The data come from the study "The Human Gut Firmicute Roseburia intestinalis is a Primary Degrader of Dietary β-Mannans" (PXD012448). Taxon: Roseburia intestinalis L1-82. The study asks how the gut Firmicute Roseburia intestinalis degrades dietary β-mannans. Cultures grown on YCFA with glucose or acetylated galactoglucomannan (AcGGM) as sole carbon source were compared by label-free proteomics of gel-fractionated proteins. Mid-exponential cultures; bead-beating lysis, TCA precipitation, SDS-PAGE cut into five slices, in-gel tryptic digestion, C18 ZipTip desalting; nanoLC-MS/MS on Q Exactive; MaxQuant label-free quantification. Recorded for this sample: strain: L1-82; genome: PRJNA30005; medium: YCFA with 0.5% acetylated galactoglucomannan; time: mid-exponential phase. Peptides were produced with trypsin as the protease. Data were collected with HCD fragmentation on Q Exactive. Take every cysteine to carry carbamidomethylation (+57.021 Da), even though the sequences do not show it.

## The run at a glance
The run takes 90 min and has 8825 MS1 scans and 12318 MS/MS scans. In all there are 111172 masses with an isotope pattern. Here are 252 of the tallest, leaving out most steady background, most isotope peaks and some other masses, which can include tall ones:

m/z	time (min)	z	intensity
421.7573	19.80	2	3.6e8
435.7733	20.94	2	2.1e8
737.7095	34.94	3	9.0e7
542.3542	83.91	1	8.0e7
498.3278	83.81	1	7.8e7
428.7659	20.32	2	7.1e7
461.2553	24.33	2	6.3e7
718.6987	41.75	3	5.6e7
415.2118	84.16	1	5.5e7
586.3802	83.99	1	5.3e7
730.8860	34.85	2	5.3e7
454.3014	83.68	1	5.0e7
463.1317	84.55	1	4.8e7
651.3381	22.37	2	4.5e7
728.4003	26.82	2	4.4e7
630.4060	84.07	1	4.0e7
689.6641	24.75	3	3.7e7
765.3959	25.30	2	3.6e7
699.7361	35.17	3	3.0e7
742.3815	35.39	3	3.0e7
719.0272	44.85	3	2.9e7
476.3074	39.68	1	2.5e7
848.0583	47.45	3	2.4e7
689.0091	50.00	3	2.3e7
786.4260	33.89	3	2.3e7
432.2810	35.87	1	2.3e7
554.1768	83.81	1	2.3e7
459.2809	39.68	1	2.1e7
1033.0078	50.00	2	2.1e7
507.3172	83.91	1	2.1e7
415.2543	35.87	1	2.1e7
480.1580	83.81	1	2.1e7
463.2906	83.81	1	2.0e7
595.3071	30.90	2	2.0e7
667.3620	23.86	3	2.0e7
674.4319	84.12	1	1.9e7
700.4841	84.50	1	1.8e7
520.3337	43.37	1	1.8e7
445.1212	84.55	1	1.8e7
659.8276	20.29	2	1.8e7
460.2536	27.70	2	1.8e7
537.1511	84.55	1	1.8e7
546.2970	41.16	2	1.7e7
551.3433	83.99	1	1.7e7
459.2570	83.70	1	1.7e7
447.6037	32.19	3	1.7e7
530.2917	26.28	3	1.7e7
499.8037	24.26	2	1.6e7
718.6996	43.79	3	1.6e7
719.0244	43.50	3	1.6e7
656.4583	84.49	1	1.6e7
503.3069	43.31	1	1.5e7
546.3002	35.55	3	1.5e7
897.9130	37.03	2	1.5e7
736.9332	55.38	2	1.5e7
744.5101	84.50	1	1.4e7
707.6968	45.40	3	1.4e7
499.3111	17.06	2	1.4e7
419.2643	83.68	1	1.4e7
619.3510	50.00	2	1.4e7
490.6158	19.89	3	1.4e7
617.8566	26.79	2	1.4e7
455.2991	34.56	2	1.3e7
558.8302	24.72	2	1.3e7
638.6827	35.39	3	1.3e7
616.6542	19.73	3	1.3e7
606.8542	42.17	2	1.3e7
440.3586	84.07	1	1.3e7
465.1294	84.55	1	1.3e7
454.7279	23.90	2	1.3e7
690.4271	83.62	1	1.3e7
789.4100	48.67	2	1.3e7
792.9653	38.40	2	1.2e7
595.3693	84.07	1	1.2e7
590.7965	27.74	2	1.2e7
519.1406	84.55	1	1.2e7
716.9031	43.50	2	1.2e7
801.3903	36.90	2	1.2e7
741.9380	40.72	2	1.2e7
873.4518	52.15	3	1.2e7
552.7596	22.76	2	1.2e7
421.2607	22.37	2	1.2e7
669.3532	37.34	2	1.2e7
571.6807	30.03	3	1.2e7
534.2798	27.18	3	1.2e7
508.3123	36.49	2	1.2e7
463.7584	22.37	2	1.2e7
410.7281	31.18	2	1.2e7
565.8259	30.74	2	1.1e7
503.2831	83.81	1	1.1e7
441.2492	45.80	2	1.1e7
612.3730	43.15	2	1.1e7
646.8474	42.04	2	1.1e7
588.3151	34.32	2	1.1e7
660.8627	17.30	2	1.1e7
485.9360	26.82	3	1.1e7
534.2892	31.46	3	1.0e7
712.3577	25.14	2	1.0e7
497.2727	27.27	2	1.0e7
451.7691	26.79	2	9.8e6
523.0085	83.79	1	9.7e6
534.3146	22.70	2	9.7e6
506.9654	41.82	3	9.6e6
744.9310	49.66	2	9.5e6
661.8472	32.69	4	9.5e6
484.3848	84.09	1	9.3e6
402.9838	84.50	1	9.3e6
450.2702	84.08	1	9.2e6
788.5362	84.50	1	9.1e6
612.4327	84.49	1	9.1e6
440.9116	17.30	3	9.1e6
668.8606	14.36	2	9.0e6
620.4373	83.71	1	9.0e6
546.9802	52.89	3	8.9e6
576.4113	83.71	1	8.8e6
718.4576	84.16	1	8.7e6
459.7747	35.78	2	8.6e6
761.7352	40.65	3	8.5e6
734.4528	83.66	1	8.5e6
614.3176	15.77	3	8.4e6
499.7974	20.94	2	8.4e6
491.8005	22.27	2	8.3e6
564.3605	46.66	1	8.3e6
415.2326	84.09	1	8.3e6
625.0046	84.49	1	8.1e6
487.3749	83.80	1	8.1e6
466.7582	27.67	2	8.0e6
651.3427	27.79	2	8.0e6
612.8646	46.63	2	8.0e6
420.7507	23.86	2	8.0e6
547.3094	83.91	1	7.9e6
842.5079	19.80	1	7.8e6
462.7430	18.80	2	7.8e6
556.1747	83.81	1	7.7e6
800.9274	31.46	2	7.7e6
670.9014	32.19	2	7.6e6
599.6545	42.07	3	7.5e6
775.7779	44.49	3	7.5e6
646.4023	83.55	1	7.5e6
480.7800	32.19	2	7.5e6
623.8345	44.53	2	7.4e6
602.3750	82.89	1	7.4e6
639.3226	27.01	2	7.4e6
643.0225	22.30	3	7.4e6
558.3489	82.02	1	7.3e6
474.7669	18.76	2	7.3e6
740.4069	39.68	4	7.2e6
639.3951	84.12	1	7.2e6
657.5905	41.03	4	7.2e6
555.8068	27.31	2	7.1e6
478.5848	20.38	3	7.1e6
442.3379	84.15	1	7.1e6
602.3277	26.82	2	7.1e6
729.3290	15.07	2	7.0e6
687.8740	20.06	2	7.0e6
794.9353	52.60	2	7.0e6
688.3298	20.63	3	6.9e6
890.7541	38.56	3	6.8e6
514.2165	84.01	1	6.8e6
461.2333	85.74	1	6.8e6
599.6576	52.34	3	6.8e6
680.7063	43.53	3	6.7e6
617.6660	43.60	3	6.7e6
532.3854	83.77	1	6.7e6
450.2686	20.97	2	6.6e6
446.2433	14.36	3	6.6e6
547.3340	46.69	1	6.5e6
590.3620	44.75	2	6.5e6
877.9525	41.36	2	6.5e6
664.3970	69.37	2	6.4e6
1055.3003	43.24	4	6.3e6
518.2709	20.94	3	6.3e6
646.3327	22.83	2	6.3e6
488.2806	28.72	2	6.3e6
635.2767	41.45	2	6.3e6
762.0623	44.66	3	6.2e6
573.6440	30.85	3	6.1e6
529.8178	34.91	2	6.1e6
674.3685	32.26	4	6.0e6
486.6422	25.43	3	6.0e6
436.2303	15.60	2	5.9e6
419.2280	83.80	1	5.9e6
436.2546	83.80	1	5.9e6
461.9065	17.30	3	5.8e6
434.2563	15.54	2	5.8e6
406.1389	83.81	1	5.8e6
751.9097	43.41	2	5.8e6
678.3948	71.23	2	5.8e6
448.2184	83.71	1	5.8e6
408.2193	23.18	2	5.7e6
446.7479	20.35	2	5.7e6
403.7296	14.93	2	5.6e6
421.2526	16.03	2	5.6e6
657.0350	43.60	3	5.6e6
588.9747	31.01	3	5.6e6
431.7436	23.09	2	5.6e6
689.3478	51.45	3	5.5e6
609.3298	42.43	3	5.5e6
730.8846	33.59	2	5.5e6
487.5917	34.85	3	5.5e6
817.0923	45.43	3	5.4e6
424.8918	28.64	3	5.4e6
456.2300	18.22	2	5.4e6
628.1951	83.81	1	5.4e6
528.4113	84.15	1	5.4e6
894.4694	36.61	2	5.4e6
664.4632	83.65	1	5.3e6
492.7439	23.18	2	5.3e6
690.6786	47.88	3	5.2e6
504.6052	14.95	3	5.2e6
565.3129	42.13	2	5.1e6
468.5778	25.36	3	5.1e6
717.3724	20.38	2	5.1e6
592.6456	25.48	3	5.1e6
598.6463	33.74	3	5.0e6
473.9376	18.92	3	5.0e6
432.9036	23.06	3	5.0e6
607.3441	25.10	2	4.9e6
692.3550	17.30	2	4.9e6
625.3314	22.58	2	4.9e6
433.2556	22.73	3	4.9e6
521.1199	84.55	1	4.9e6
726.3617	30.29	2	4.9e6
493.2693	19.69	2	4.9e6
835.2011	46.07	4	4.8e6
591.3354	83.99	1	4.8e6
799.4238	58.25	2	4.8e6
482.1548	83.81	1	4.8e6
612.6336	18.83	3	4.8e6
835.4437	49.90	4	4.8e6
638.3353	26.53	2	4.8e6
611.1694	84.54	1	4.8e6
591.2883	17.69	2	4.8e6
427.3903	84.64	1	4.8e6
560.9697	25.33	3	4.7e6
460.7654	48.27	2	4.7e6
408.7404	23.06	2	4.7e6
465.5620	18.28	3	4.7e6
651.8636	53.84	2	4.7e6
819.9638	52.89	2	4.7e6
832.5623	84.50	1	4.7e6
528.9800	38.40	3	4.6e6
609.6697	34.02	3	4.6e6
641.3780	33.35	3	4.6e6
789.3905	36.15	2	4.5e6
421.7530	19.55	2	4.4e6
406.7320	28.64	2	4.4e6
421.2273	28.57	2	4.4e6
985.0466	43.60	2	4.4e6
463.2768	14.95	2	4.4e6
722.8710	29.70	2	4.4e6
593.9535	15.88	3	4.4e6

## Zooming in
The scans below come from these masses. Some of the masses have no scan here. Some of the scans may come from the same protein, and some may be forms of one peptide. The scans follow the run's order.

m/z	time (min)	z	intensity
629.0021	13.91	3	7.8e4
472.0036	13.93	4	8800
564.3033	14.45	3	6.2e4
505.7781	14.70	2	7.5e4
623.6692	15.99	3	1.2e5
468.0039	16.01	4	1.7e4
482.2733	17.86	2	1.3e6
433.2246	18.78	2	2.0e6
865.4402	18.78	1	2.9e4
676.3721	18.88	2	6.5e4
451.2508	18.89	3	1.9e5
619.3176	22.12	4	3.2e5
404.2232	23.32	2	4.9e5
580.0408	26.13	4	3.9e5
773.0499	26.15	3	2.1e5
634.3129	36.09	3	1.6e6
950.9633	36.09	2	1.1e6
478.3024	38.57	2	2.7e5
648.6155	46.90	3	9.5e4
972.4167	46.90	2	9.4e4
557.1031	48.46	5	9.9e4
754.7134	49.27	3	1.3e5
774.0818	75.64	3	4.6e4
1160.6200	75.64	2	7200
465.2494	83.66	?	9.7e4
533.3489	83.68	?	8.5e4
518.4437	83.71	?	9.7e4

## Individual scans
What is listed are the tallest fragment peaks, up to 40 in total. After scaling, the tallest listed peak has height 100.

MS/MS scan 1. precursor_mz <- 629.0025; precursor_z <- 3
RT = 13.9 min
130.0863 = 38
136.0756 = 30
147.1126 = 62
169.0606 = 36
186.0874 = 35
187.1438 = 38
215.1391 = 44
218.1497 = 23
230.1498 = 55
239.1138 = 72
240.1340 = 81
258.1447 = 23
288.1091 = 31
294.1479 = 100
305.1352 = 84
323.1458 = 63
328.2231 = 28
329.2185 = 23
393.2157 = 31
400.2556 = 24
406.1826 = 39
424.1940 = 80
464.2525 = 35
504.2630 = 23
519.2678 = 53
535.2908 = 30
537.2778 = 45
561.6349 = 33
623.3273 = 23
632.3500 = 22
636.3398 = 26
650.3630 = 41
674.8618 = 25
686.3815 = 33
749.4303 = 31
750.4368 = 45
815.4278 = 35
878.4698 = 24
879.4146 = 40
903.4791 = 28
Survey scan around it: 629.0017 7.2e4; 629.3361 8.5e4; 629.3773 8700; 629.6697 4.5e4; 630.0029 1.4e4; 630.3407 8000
Peptide: GQHTIIVEKENTAAVM[Oxidation]K (0.99)
Annotated peaks:
| m/z | ion |
|---|---|
| 130.0863 | y1-NH3 |
| 147.1126 | y1 |
| 169.0606 | b2-NH3 |
| 186.0874 | b2 |
| 187.1438 | int TI-CO |
| 215.1391 | int TI |
| 230.1498 | y2-CH4SO |
| 239.1138 | int HT |
| 240.1340 | int EK-H2O |
| 258.1447 | int EK |
| 294.1479 | y2 |
| 305.1352 | b3-H2O |
| 323.1458 | b3 |
| 328.2231 | int TII |
| 329.2185 | y3-CH4SO |
| 393.2157 | y3 |
| 400.2556 | y4-CH4SO |
| 406.1826 | b4-H2O |
| 424.1940 | b4 |
| 464.2525 | y4 |
| 504.2630 | y9 2+ |
| 519.2678 | b5-H2O |
| 535.2908 | y5 |
| 537.2778 | b5 |
| 623.3273 | p-NH3 3+ |
| 632.3500 | b6-H2O |
| 636.3398 | y6 |
| 650.3630 | b6 |
| 674.8618 | y12 2+ |
| 686.3815 | y7-CH4SO |
| 749.4303 | b7 |
| 815.4278 | y8-CH4SO |
| 878.4698 | b8 |

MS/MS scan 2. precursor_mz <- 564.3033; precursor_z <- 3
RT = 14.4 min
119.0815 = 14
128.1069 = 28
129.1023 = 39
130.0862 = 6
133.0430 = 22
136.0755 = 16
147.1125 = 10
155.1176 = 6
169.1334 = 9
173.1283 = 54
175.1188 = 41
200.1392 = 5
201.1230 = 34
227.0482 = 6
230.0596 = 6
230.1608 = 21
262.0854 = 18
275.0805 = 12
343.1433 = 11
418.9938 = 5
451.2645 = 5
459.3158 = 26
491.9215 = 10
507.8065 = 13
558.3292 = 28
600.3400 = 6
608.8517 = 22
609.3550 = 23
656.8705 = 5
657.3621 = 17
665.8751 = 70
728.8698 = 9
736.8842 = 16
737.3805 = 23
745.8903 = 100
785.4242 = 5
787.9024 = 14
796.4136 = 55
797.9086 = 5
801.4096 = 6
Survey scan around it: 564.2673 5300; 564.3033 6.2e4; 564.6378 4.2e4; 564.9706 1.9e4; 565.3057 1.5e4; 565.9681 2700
Peptide: VTCNTTLVEVDKRR (0.99)
Annotated peaks:
| m/z | ion |
|---|---|
| 133.0430 | Imm-C(cam) |
| 173.1283 | a2 |
| 175.1188 | y1 |
| 201.1230 | b2 |
| 230.1608 | y3 2+ |
| 262.0854 | int TC |
| 275.0805 | int CN |
| 343.1433 | b3-H2O |
| 451.2645 | y7 2+ |
| 459.3158 | y3 |
| 507.8065 | y8 2+ |
| 558.3292 | y9 2+ |
| 600.3400 | y10-NH3 2+ |
| 608.8517 | y10 2+ |
| 609.3550 | y10 2+ isotope |
| 656.8705 | y11-H2O 2+ |
| 657.3621 | y11-NH3 2+ |
| 665.8751 | y11 2+ |
| 736.8842 | y12-H2O 2+ |
| 737.3805 | y12-NH3 2+ |
| 745.8903 | y12 2+ |
| 785.4242 | y6-NH3 |
| 787.9024 | y13-NH3 2+ |
| 796.4136 | y13 2+ |

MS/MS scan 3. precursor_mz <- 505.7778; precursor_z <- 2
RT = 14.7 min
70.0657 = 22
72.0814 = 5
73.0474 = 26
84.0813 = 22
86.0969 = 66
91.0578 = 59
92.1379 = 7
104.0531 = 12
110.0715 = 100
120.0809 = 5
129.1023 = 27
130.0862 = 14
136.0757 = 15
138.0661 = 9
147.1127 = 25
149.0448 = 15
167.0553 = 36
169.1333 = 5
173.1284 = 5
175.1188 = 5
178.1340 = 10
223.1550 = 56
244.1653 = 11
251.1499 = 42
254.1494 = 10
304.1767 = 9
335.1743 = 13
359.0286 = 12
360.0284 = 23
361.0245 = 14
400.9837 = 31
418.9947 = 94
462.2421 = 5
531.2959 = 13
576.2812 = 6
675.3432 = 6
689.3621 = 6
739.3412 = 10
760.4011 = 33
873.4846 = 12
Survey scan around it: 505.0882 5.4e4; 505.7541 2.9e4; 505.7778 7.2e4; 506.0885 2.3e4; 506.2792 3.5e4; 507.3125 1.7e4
Peptide: HLAASPVGMK (0.99)
Annotated peaks:
| m/z | ion |
|---|---|
| 70.0657 | Imm-P |
| 72.0814 | Imm-V |
| 84.0813 | Imm-K-NH3 |
| 86.0969 | Imm-L/I |
| 104.0531 | Imm-M |
| 110.0715 | Imm-H |
| 129.1023 | y1-H2O |
| 130.0862 | y1-NH3 |
| 147.1127 | y1 |
| 223.1550 | a2 |
| 251.1499 | b2 |
| 254.1494 | int PVG |
| 304.1767 | b3-H2O |
| 335.1743 | y3 |
| 462.2421 | b5-H2O |
| 531.2959 | y5 |
| 689.3621 | y7 |
| 760.4011 | y8 |
| 873.4846 | y9 |

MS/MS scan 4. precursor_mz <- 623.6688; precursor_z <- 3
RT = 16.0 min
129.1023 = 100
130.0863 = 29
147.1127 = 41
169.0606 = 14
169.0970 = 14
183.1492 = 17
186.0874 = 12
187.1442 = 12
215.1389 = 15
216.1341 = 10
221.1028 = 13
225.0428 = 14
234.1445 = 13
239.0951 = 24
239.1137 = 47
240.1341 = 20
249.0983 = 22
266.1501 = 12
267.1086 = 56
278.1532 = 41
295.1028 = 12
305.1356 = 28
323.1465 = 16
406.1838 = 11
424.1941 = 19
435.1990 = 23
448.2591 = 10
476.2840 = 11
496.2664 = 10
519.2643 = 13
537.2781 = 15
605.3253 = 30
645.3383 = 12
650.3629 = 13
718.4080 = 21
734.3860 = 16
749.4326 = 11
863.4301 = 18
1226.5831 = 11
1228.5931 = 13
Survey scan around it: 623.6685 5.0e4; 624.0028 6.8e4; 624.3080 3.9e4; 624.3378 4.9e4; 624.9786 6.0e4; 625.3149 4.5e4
Relative to scan 1, this peptide measures about 16.00 Da lighter. The peaks in common include scan 1's b2, b3, b4, b5, b6, b7 and y1. Shifted by that mass, divided by the ion's charge: scan 1's y2 to 278.1532, y4 to 448.2591, y9 2+ to 496.2664.
Peptide: GQHTIIVEKENTAAVMK (0.99)
Annotated peaks:
| m/z | ion |
|---|---|
| 129.1023 | y1-H2O |
| 130.0863 | y1-NH3 |
| 147.1127 | y1 |
| 169.0606 | b2-NH3 |
| 186.0874 | b2 |
| 278.1532 | y2 |
| 305.1356 | b3-H2O |
| 323.1465 | b3 |
| 406.1838 | b4-H2O |
| 424.1941 | b4 |
| 448.2591 | y4 |
| 496.2664 | y9 2+ |
| 519.2643 | b5-H2O |
| 537.2781 | b5 |
| 650.3629 | b6 |
| 734.3860 | y7 |
| 749.4326 | b7 |
| 863.4301 | y8 |

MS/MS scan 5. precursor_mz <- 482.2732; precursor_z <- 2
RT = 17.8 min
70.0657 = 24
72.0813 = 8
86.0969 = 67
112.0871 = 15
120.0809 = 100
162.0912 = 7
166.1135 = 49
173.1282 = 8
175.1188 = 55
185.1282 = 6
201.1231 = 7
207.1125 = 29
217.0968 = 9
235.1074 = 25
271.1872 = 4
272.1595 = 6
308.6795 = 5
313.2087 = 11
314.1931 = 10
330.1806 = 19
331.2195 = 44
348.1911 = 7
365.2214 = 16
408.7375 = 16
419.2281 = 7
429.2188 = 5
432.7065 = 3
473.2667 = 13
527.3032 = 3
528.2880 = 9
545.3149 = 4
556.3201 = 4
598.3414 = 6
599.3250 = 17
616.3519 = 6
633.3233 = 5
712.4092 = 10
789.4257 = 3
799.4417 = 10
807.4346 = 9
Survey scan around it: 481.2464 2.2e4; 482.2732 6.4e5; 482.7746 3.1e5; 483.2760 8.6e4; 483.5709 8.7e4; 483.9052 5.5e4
Peptide: FSLAVDRR (0.99)
Annotated peaks:
| m/z | ion |
|---|---|
| 72.0813 | Imm-V |
| 86.0969 | Imm-L/I |
| 112.0871 | Imm-R-NH3 |
| 120.0809 | Imm-F |
| 173.1282 | int SL-CO |
| 175.1188 | y1 |
| 185.1282 | int LA |
| 201.1231 | int SL |
| 207.1125 | a2 |
| 217.0968 | b2-H2O |
| 235.1074 | b2 |
| 272.1595 | int SLA |
| 308.6795 | y5 2+ |
| 313.2087 | y2-H2O |
| 314.1931 | y2-NH3 |
| 330.1806 | b3-H2O |
| 331.2195 | y2 |
| 348.1911 | b3 |
| 365.2214 | y6 2+ |
| 408.7375 | y7 2+ |
| 419.2281 | b4 |
| 429.2188 | y3-NH3 |
| 473.2667 | p-H2O 2+ |
| 527.3032 | y4-H2O |
| 528.2880 | y4-NH3 |
| 545.3149 | y4 |
| 598.3414 | y5-H2O |
| 599.3250 | y5-NH3 |
| 616.3519 | y5 |
| 633.3233 | b6 |
| 712.4092 | y6-NH3 |
| 789.4257 | b7 |
| 799.4417 | y7-NH3 |

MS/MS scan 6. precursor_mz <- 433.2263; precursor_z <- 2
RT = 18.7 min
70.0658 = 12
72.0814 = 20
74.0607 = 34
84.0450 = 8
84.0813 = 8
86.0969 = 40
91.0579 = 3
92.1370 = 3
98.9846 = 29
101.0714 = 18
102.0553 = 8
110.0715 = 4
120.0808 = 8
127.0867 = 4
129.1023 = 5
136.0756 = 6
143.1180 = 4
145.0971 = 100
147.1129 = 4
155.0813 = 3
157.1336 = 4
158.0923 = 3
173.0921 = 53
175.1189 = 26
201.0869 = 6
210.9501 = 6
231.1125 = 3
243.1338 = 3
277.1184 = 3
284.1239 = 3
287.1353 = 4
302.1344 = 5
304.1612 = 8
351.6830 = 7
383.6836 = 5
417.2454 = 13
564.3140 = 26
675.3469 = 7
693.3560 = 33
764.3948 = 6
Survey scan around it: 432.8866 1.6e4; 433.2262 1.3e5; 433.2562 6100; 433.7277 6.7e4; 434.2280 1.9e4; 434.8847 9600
Peptide: TAEFLER (0.98)
Annotated peaks:
| m/z | ion |
|---|---|
| 74.0607 | a1 |
| 84.0450 | Imm-E-H2O |
| 86.0969 | Imm-L/I |
| 102.0553 | Imm-E |
| 120.0808 | Imm-F |
| 145.0971 | a2 |
| 155.0813 | b2-H2O |
| 158.0923 | y1-NH3 |
| 173.0921 | b2 |
| 175.1189 | y1 |
| 201.0869 | int AE |
| 243.1338 | int LE |
| 277.1184 | int EF |
| 284.1239 | b3-H2O |
| 287.1353 | y2-NH3 |
| 302.1344 | b3 |
| 304.1612 | y2 |
| 417.2454 | y3 |
| 564.3140 | y4 |
| 675.3469 | y5-H2O |
| 693.3560 | y5 |
| 764.3948 | y6 |

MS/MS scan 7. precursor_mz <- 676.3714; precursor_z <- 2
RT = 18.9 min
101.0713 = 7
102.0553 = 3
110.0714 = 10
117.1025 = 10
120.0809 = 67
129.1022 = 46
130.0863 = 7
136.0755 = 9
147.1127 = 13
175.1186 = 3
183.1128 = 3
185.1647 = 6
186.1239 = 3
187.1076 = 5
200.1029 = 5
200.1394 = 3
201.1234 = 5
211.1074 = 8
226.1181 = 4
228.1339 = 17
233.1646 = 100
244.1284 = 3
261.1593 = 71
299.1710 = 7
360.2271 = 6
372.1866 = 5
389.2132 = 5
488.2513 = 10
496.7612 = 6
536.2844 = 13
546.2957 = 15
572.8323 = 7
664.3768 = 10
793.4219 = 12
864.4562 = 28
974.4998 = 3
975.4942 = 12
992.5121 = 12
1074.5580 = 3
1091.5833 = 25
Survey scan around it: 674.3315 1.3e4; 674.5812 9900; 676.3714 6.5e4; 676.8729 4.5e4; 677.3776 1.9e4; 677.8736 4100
Peptide: FIVQAEKFQNK (0.99)
Annotated peaks:
| m/z | ion |
|---|---|
| 101.0713 | Imm-Q |
| 102.0553 | Imm-E |
| 120.0809 | Imm-F |
| 129.1022 | y1-H2O |
| 130.0863 | y1-NH3 |
| 147.1127 | y1 |
| 200.1029 | int QA |
| 200.1394 | int VQ-CO |
| 228.1339 | int VQ |
| 233.1646 | a2 |
| 244.1284 | y2-NH3 |
| 261.1593 | b2 |
| 299.1710 | int VQA |
| 360.2271 | b3 |
| 372.1866 | y3-NH3 |
| 389.2132 | y3 |
| 488.2513 | y8-NH3 2+ |
| 496.7612 | y8 2+ |
| 536.2844 | y4 |
| 546.2957 | b9 2+ |
| 664.3768 | y5 |
| 793.4219 | y6 |
| 864.4562 | y7 |
| 974.4998 | y8-H2O |
| 975.4942 | y8-NH3 |
| 992.5121 | y8 |
| 1074.5580 | b9-NH3 |
| 1091.5833 | b9 |

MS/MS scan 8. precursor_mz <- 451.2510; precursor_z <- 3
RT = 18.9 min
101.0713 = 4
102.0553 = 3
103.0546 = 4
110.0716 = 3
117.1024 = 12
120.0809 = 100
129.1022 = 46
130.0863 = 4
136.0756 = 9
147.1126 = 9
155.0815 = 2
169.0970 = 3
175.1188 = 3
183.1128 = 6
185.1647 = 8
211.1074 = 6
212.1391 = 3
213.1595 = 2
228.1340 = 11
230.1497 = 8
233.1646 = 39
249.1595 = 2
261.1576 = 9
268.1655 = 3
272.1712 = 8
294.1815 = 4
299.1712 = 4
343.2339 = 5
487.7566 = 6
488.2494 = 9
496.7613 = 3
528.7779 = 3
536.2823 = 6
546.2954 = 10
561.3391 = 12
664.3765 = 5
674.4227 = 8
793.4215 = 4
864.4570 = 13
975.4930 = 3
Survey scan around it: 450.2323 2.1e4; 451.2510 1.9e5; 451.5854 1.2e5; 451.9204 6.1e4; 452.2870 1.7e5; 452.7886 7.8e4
The same neutral mass as scan 7, at another charge and at about the same time. Shared peaks include scan 7's b2, b9 2+, y1, y4, y5, y6, y7 and y8 2+.
Peptide: FIVQAEKFQNK (0.99)
Annotated peaks:
| m/z | ion |
|---|---|
| 101.0713 | Imm-Q |
| 102.0553 | Imm-E |
| 120.0809 | Imm-F |
| 129.1022 | y1-H2O |
| 130.0863 | y1-NH3 |
| 147.1126 | y1 |
| 185.1647 | int IV-CO |
| 213.1595 | int IV |
| 228.1340 | int VQ |
| 233.1646 | a2 |
| 261.1576 | b2 |
| 299.1712 | int VQA |
| 487.7566 | y8-H2O 2+ |
| 488.2494 | y8-NH3 2+ |
| 496.7613 | y8 2+ |
| 536.2823 | y4 |
| 546.2954 | b9 2+ |
| 664.3765 | y5 |
| 793.4215 | y6 |
| 864.4570 | y7 |
| 975.4930 | y8-NH3 |

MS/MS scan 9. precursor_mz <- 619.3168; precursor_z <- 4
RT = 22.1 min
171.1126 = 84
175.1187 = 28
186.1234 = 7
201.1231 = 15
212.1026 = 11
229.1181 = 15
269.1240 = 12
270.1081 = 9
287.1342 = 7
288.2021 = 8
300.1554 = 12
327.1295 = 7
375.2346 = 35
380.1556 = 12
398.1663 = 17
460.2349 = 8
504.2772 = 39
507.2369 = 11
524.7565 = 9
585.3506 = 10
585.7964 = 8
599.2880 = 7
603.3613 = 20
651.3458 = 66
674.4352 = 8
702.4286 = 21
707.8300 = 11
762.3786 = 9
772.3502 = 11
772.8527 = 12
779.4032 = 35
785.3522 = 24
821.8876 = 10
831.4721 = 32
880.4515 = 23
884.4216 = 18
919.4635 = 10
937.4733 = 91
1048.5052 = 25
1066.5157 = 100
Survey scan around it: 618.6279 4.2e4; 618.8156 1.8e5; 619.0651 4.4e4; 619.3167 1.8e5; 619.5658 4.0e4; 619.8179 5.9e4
Peptide: RLVFSVEVEDETGKVGEGTHER with an M+1 precursor (0.90)
Annotated peaks:
| m/z | ion |
|---|---|
| 175.1187 | y1 |
| 287.1342 | y2-NH3 |
| 585.3506 | b5-H2O |
| 585.7964 | y11 2+ |
| 599.2880 | y5 |
| 603.3613 | b5 |
| 674.4352 | a6 |
| 702.4286 | b6 |
| 707.8300 | y13 2+ |
| 772.3502 | y14 2+ |
| 772.8527 | y14 2+ isotope |
| 785.3522 | y7 |
| 821.8876 | y15 2+ |
| 831.4721 | b7 |
| 884.4216 | y8 |

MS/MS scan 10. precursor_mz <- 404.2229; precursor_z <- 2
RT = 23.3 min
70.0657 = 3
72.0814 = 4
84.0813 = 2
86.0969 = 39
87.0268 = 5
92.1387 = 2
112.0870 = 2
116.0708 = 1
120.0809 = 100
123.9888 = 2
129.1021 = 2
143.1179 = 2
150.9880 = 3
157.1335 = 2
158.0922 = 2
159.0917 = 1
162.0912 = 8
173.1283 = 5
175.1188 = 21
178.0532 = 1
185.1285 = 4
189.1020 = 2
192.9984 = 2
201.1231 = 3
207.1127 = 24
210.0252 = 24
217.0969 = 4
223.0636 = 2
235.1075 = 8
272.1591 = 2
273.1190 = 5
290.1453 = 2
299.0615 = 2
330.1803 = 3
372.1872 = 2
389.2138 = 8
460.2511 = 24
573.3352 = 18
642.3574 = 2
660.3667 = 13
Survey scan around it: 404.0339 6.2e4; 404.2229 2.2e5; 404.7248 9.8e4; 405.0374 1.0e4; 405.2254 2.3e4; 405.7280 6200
Relative to scan 5, the neutral mass is about 156.10 Da lighter. Recurring here: that scan's b2 and y1. Shifted by that mass: scan 5's y4 to 389.2138 (y3 here), y5 to 460.2511 (y4 here).
Peptide: FSLAVDR (0.99)
Annotated peaks:
| m/z | ion |
|---|---|
| 72.0814 | Imm-V |
| 86.0969 | Imm-L/I |
| 112.0870 | Imm-R-NH3 |
| 120.0809 | Imm-F |
| 157.1335 | int LA-CO |
| 158.0922 | y1-NH3 |
| 173.1283 | int SL-CO |
| 175.1188 | y1 |
| 185.1285 | int LA |
| 201.1231 | int SL |
| 207.1127 | a2 |
| 217.0969 | b2-H2O |
| 235.1075 | b2 |
| 272.1591 | int SLA |
| 273.1190 | y2-NH3 |
| 290.1453 | y2 |
| 330.1803 | b3-H2O |
| 372.1872 | y3-NH3 |
| 389.2138 | y3 |
| 460.2511 | y4 |
| 573.3352 | y5 |
| 642.3574 | y6-H2O |
| 660.3667 | y6 |

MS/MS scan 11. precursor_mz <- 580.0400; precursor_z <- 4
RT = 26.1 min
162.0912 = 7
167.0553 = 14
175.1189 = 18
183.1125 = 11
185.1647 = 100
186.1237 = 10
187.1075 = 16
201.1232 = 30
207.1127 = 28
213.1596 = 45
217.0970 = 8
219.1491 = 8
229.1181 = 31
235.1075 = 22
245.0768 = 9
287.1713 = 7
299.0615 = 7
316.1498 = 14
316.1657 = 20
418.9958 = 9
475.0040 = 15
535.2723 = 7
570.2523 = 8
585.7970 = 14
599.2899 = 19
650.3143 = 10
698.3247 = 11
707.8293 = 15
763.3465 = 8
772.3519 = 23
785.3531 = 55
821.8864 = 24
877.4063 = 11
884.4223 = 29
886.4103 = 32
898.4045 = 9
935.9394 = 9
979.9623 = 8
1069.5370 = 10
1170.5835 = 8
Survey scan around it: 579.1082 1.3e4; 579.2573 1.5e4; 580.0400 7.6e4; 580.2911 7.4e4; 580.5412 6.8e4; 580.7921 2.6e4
Peptide: LVFSVEVEDETGKVGEGTHER (0.99)
Annotated peaks:
| m/z | ion |
|---|---|
| 175.1189 | y1 |
| 185.1647 | a2 |
| 186.1237 | int GK |
| 187.1075 | int SV |
| 201.1232 | int VE-CO |
| 207.1127 | int FS-CO |
| 213.1596 | b2 |
| 217.0970 | int FS-H2O |
| 229.1181 | int VE |
| 235.1075 | int FS |
| 245.0768 | int ED |
| 287.1713 | int TGK |
| 316.1498 | int SVE |
| 535.2723 | y10 2+ |
| 585.7970 | y11 2+ |
| 599.2899 | y5 |
| 650.3143 | y12 2+ |
| 707.8293 | y13 2+ |
| 763.3465 | y14-H2O 2+ |
| 772.3519 | y14 2+ |
| 785.3531 | y7 |
| 821.8864 | y15 2+ |
| 877.4063 | y16-H2O 2+ |
| 884.4223 | y8 |
| 886.4103 | y16 2+ |
| 935.9394 | y17 2+ |
| 1069.5370 | y10 |
| 1170.5835 | y11 |

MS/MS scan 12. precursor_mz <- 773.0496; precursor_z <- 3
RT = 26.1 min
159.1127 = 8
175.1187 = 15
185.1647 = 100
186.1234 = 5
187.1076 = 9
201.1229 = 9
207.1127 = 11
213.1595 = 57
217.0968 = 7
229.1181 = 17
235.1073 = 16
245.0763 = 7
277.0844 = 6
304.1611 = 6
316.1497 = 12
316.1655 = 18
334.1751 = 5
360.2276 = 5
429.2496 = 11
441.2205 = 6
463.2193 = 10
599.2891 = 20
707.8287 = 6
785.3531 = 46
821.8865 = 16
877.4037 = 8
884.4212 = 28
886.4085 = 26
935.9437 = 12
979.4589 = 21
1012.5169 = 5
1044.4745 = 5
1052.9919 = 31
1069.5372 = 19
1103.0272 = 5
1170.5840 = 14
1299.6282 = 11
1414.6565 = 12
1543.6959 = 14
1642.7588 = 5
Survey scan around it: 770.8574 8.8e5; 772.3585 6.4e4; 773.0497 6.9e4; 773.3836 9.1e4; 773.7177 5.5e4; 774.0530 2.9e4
The same neutral mass as scan 11, in a different charge state and at about the same time. Recurring here: that scan's y7, y8, y10, y11, y13 2+, y15 2+, y16 2+ and y17 2+.
Peptide: LVFSVEVEDETGKVGEGTHER (0.99)
Annotated peaks:
| m/z | ion |
|---|---|
| 159.1127 | int SV-CO |
| 175.1187 | y1 |
| 185.1647 | a2 |
| 186.1234 | int GK |
| 187.1076 | int SV |
| 201.1229 | int VE-CO |
| 207.1127 | int FS-CO |
| 213.1595 | b2 |
| 217.0968 | int FS-H2O |
| 229.1181 | int VE |
| 235.1073 | int FS |
| 245.0763 | int ED |
| 304.1611 | y2 |
| 316.1497 | int SVE |
| 316.1655 | int VFS-H2O |
| 334.1751 | int VFS |
| 360.2276 | b3 |
| 429.2496 | b4-H2O |
| 441.2205 | y3 |
| 463.2193 | int FSVE |
| 599.2891 | y5 |
| 707.8287 | y13 2+ |
| 785.3531 | y7 |
| 821.8865 | y15 2+ |
| 877.4037 | y16-H2O 2+ |
| 884.4212 | y8 |
| 886.4085 | y16 2+ |
| 935.9437 | y17 2+ |
| 979.4589 | y18 2+ |
| 1012.5169 | y9 |
| 1044.4745 | y19-NH3 2+ |
| 1052.9919 | y19 2+ |
| 1069.5372 | y10 |
| 1170.5840 | y11 |
| 1299.6282 | y12 |
| 1414.6565 | y13 |
| 1543.6959 | y14 |
| 1642.7588 | y15 |

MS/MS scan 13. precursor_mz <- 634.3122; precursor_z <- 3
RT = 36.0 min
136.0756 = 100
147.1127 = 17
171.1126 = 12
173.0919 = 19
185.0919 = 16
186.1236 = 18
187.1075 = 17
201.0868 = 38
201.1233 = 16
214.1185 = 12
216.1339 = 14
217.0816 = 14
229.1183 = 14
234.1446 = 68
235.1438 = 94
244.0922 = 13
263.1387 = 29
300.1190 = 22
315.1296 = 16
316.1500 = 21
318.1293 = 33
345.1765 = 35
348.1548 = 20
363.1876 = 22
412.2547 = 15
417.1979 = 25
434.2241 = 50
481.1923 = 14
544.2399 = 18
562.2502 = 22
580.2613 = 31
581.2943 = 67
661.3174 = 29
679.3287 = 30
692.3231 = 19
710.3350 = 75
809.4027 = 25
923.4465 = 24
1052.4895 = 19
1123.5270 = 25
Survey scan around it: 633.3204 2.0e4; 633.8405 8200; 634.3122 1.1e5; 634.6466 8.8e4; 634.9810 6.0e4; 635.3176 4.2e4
Peptide: VYTTDVVAENVEFAESK (0.99)
Annotated peaks:
| m/z | ion |
|---|---|
| 136.0756 | Imm-Y |
| 147.1127 | y1 |
| 171.1126 | int VA |
| 173.0919 | y3-H2O 2+ |
| 186.1236 | int NV-CO |
| 201.0868 | int AE |
| 201.1233 | int VE-CO |
| 214.1185 | int NV |
| 216.1339 | y2-H2O |
| 217.0816 | int TD |
| 229.1183 | int VE |
| 234.1446 | y2 |
| 235.1438 | a2 |
| 244.0922 | int EN |
| 263.1387 | b2 |
| 300.1190 | int TTD-H2O |
| 315.1296 | int AEN |
| 316.1500 | int TDV |
| 318.1293 | int TTD |
| 345.1765 | y3-H2O |
| 348.1548 | int EFA |
| 363.1876 | y3 |
| 417.1979 | y4-NH3 |
| 434.2241 | y4 |
| 481.1923 | int YTTD |
| 562.2502 | b5-H2O |
| 580.2613 | b5 |
| 581.2943 | y5 |
| 661.3174 | b6-H2O |
| 679.3287 | b6 |
| 692.3231 | y6-H2O |
| 710.3350 | y6 |
| 809.4027 | y7 |
| 923.4465 | y8 |
| 1052.4895 | y9 |
| 1123.5270 | y10 |

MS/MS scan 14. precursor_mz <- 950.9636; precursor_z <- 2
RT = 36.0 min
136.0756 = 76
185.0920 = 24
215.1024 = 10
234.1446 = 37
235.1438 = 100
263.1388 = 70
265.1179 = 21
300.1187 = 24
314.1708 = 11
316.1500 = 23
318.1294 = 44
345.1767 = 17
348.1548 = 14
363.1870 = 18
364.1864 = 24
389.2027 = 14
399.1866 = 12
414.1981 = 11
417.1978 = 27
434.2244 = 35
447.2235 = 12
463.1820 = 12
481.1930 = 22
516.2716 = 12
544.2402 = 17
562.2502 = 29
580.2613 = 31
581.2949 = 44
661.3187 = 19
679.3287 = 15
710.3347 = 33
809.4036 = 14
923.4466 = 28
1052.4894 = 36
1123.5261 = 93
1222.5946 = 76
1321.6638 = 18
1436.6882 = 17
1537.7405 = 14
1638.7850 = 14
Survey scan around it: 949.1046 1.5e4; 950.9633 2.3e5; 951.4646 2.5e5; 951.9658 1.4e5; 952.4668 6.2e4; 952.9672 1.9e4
Same neutral mass as scan 13, at another charge and at about the same time. Recurring here: scan 13's y3, y4, y5, y6, y7, y8, y9 and y10.
Peptide: VYTTDVVAENVEFAESK (0.99)
Annotated peaks:
| m/z | ion |
|---|---|
| 136.0756 | Imm-Y |
| 215.1024 | int DV |
| 234.1446 | y2 |
| 235.1438 | a2 |
| 263.1388 | b2 |
| 265.1179 | int YT |
| 300.1187 | int TTD-H2O |
| 314.1708 | int DVV |
| 316.1500 | int TDV |
| 318.1294 | int TTD |
| 345.1767 | y3-H2O |
| 348.1548 | int EFA |
| 363.1870 | y3 |
| 364.1864 | b3 |
| 414.1981 | int VAEN |
| 417.1978 | y4-NH3 |
| 434.2244 | y4 |
| 447.2235 | b4-H2O |
| 481.1930 | int YTTD |
| 562.2502 | b5-H2O |
| 580.2613 | b5 |
| 581.2949 | y5 |
| 661.3187 | b6-H2O |
| 679.3287 | b6 |
| 710.3347 | y6 |
| 809.4036 | y7 |
| 923.4466 | y8 |
| 1052.4894 | y9 |
| 1123.5261 | y10 |
| 1222.5946 | y11 |
| 1321.6638 | y12 |
| 1436.6882 | y13 |
| 1537.7405 | y14 |
| 1638.7850 | y15 |

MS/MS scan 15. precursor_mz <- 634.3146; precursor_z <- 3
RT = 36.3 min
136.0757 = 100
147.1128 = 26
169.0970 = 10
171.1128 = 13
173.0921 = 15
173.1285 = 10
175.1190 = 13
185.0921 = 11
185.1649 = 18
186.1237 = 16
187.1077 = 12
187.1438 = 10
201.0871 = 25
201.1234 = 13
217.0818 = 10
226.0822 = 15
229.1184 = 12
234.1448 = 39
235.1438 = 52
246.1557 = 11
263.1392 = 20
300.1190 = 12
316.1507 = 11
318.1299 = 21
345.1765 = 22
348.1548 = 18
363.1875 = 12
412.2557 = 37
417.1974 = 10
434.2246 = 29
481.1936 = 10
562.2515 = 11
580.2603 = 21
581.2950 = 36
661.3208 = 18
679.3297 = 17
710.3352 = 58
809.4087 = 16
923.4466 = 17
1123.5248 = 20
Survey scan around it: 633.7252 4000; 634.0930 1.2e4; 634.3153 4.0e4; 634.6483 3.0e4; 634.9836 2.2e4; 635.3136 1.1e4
The same precursor as scan 13 and at about the same time. Recurring here: that scan's y2, y3, y4, y5, y6, y7, y8 and y10.
Peptide: VYTTDVVAENVEFAESK (0.99)
Annotated peaks:
| m/z | ion |
|---|---|
| 136.0757 | Imm-Y |
| 147.1128 | y1 |
| 171.1128 | int VA |
| 173.0921 | y3-H2O 2+ |
| 201.0871 | int AE |
| 201.1234 | int VE-CO |
| 217.0818 | int TD |
| 229.1184 | int VE |
| 234.1448 | y2 |
| 235.1438 | a2 |
| 263.1392 | b2 |
| 300.1190 | int TTD-H2O |
| 316.1507 | int TDV |
| 318.1299 | int TTD |
| 345.1765 | y3-H2O |
| 348.1548 | int EFA |
| 363.1875 | y3 |
| 417.1974 | y4-NH3 |
| 434.2246 | y4 |
| 481.1936 | int YTTD |
| 562.2515 | b5-H2O |
| 580.2603 | b5 |
| 581.2950 | y5 |
| 661.3208 | b6-H2O |
| 679.3297 | b6 |
| 710.3352 | y6 |
| 809.4087 | y7 |
| 923.4466 | y8 |
| 1123.5248 | y10 |

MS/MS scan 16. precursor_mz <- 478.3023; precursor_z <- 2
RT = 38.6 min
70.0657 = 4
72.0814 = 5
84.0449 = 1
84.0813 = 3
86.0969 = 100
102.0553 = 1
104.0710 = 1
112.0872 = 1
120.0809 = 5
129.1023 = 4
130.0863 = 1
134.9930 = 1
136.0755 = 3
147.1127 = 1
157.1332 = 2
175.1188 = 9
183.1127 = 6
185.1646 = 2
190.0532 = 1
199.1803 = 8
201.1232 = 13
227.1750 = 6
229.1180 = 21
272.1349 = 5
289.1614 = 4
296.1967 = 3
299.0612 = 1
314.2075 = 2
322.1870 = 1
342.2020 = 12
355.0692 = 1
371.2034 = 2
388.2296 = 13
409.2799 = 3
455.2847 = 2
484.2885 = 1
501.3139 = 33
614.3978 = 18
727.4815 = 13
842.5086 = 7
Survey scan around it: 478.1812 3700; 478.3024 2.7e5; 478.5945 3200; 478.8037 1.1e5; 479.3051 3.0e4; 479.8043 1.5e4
Peptide: LDLLLVNR (0.99)
Annotated peaks:
| m/z | ion |
|---|---|
| 72.0814 | Imm-V |
| 86.0969 | Imm-L/I |
| 112.0872 | Imm-R-NH3 |
| 175.1188 | y1 |
| 199.1803 | int LL-CO |
| 201.1232 | a2 |
| 227.1750 | int LL |
| 229.1180 | b2 |
| 272.1349 | y2-NH3 |
| 289.1614 | y2 |
| 314.2075 | a3 |
| 342.2020 | b3 |
| 371.2034 | y3-NH3 |
| 388.2296 | y3 |
| 455.2847 | b4 |
| 484.2885 | y4-NH3 |
| 501.3139 | y4 |
| 614.3978 | y5 |
| 727.4815 | y6 |
| 842.5086 | y7 |

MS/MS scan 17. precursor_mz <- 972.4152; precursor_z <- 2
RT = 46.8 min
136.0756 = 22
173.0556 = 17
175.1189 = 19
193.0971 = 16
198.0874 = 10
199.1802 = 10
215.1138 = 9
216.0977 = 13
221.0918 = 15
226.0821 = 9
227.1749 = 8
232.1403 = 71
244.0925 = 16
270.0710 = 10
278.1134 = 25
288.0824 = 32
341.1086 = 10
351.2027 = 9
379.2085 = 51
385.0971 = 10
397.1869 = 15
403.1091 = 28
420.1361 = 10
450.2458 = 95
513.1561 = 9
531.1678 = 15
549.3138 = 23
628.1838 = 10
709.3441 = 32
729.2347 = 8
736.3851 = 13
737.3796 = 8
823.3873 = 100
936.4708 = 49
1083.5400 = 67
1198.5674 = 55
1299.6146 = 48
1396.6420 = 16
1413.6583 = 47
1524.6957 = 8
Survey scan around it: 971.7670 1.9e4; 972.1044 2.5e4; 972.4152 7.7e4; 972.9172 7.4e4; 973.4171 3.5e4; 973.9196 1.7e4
Peptide: DGDDQNTDFINCVAFGR (0.99)
Annotated peaks:
| m/z | ion |
|---|---|
| 173.0556 | b2 |
| 175.1189 | y1 |
| 198.0874 | int NT-H2O |
| 215.1138 | y2-NH3 |
| 216.0977 | int NT |
| 232.1403 | y2 |
| 244.0925 | int DQ |
| 270.0710 | b3-H2O |
| 288.0824 | b3 |
| 379.2085 | y3 |
| 385.0971 | b4-H2O |
| 403.1091 | b4 |
| 450.2458 | y4 |
| 513.1561 | b5-H2O |
| 531.1678 | b5 |
| 549.3138 | y5 |
| 628.1838 | b6-NH3 |
| 709.3441 | y6 |
| 729.2347 | b7-NH3 |
| 823.3873 | y7 |
| 936.4708 | y8 |
| 1083.5400 | y9 |
| 1198.5674 | y10 |
| 1299.6146 | y11 |
| 1396.6420 | y12-NH3 |
| 1413.6583 | y12 |
| 1524.6957 | y13-NH3 |

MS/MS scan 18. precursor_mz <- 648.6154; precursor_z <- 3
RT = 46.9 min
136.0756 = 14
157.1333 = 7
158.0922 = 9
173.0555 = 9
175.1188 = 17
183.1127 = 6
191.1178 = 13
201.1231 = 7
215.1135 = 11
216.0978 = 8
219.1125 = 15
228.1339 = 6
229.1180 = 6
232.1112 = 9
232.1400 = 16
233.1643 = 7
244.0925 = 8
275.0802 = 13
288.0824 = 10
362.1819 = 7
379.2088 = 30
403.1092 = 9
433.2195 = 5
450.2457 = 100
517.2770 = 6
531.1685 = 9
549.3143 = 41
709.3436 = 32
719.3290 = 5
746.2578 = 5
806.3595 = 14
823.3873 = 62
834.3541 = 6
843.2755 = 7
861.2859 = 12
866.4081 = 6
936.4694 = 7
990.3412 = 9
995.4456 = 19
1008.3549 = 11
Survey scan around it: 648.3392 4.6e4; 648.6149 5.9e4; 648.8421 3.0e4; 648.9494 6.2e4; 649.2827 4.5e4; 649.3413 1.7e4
The same neutral mass as scan 17, in a different charge state and at about the same time. Recurring here: that scan's y1, y2, y3, y4, y5, y6, y7 and y8.
Peptide: DGDDQNTDFINCVAFGR (0.99)
Annotated peaks:
| m/z | ion |
|---|---|
| 158.0922 | y1-NH3 |
| 173.0555 | b2 |
| 175.1188 | y1 |
| 191.1178 | int AF-CO |
| 215.1135 | y2-NH3 |
| 216.0978 | int NT |
| 219.1125 | int AF |
| 228.1339 | int IN |
| 232.1400 | y2 |
| 244.0925 | int DQ |
| 275.0802 | int NC |
| 288.0824 | b3 |
| 362.1819 | y3-NH3 |
| 379.2088 | y3 |
| 403.1092 | b4 |
| 433.2195 | y4-NH3 |
| 450.2457 | y4 |
| 531.1685 | b5 |
| 549.3143 | y5 |
| 709.3436 | y6 |
| 746.2578 | b7 |
| 806.3595 | y7-NH3 |
| 823.3873 | y7 |
| 843.2755 | b8-H2O |
| 861.2859 | b8 |
| 936.4694 | y8 |
| 990.3412 | b9-H2O |
| 1008.3549 | b9 |

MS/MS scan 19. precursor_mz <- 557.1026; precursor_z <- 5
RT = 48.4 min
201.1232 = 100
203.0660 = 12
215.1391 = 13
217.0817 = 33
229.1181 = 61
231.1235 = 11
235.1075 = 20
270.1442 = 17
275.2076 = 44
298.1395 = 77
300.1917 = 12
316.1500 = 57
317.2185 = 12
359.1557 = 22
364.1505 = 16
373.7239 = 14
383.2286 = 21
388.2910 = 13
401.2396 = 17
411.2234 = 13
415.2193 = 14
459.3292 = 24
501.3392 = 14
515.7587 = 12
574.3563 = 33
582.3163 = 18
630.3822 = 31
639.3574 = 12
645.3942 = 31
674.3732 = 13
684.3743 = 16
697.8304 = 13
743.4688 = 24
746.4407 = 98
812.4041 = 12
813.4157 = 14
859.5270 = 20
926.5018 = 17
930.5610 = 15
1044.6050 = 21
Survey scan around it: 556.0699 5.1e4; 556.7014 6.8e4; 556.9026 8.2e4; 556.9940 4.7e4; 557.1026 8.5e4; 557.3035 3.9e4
Peptide: unassigned
Seems to contain ions of: LPKDVMLEIEAIAVK, 3+, precursor 557.00. Ions: y3 317.2185, y5 501.3392, y6 630.3822, b6 684.3743, y7 743.4688, b8 926.5018

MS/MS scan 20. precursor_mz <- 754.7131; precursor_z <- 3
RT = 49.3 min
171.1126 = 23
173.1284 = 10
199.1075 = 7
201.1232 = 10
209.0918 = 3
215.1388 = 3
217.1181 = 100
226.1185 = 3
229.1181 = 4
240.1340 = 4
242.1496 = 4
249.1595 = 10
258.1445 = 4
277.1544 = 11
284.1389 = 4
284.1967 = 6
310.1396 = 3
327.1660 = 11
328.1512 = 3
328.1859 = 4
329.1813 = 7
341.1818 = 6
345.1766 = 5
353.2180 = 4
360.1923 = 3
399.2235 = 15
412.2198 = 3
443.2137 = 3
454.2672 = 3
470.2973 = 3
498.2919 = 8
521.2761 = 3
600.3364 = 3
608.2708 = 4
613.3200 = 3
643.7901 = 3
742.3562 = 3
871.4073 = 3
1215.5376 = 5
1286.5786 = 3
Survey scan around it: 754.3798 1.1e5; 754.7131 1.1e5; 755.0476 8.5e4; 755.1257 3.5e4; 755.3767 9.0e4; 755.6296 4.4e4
Peptide: no peptide assigned

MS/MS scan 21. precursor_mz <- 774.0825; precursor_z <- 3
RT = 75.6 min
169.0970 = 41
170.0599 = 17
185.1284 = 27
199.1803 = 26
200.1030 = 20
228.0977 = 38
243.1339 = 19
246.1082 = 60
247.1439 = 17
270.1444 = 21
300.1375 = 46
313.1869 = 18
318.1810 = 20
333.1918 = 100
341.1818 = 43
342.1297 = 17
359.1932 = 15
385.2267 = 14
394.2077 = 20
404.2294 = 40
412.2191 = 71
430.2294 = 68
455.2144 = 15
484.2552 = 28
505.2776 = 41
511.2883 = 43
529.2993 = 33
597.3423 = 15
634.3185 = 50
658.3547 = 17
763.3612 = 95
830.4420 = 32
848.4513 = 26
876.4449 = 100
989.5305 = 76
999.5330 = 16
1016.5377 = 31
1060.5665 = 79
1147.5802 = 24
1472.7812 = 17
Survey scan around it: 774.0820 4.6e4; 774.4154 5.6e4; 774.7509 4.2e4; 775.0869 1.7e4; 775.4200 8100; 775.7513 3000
Peptide: SGTLAVFATPAMIALIEETAWK (0.99)
Annotated peaks:
| m/z | ion |
|---|---|
| 169.0970 | int PA |
| 185.1284 | int LA |
| 228.0977 | b3-H2O |
| 243.1339 | int IE |
| 246.1082 | b3 |
| 247.1439 | int VF |
| 270.1444 | int ATP |
| 300.1375 | int PAM |
| 318.1810 | int AVF |
| 333.1918 | y2 |
| 341.1818 | b4-H2O |
| 359.1932 | b4 |
| 404.2294 | y3 |
| 412.2191 | b5-H2O |
| 430.2294 | b5 |
| 484.2552 | int PAMIA |
| 505.2776 | y4 |
| 511.2883 | b6-H2O |
| 529.2993 | b6 |
| 597.3423 | int PAMIAL |
| 634.3185 | y5 |
| 658.3547 | b7-H2O |
| 763.3612 | y6 |
| 830.4420 | b9-H2O |
| 848.4513 | b9 |
| 876.4449 | y7 |
| 989.5305 | y8 |
| 1016.5377 | b11 |
| 1060.5665 | y9 |
| 1147.5802 | b12 |
| 1472.7812 | y13 |

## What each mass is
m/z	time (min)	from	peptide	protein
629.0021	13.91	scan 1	GQHTIIVEKENTAAVM[Oxidation]K	flK
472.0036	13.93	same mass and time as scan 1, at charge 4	GQHTIIVEKENTAAVM[Oxidation]K	flK
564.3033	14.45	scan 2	VTCNTTLVEVDKRR	flK
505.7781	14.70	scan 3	HLAASPVGMK	flK
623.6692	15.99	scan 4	GQHTIIVEKENTAAVMK	flK
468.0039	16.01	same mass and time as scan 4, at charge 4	GQHTIIVEKENTAAVMK	flK
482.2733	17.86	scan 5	FSLAVDRR	Single-stranded DNA-binding protein (C7G9B0)
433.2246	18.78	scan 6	TAEFLER	Single-stranded DNA-binding protein (C7G9B0)
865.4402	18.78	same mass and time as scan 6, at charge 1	TAEFLER	Single-stranded DNA-binding protein (C7G9B0)
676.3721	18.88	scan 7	FIVQAEKFQNK	flK
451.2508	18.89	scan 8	FIVQAEKFQNK	flK
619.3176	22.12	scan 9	RLVFSVEVEDETGKVGEGTHER with an M+1 precursor	flK
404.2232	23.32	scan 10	FSLAVDR	Single-stranded DNA-binding protein (C7G9B0)
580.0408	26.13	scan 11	LVFSVEVEDETGKVGEGTHER	flK
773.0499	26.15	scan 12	LVFSVEVEDETGKVGEGTHER	flK
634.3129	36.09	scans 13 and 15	VYTTDVVAENVEFAESK	Single-stranded DNA-binding protein (C7G9B0)
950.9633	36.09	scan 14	VYTTDVVAENVEFAESK	Single-stranded DNA-binding protein (C7G9B0)
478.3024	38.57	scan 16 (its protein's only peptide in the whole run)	LDLLLVNR	tlyA (rests on one peptide)
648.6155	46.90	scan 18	DGDDQNTDFINCVAFGR	Single-stranded DNA-binding protein (C7G9B0)
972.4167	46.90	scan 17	DGDDQNTDFINCVAFGR	Single-stranded DNA-binding protein (C7G9B0)
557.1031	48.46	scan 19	no label	-
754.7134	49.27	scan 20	no label	-
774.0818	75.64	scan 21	SGTLAVFATPAMIALIEETAWK	flK
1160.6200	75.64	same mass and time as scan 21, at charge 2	SGTLAVFATPAMIALIEETAWK	flK
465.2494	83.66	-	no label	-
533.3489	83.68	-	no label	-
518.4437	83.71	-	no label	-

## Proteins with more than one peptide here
- Scans 1, 2, 3, 4, 7, 8, 9, 11, 12 and 21: 7 peptides of Fluoroacetyl-CoA thioesterase (flK, C7GFP3). These scans cover residues 8-46 and 67-122 of its 129 residues.
- Scans 5, 6, 10, 13, 14, 15, 17 and 18: 5 peptides of Single-stranded DNA-binding protein (ssb_2, C7G9B0). These scans cover residues 30-37, 41-64 and 91-107 of its 148 residues.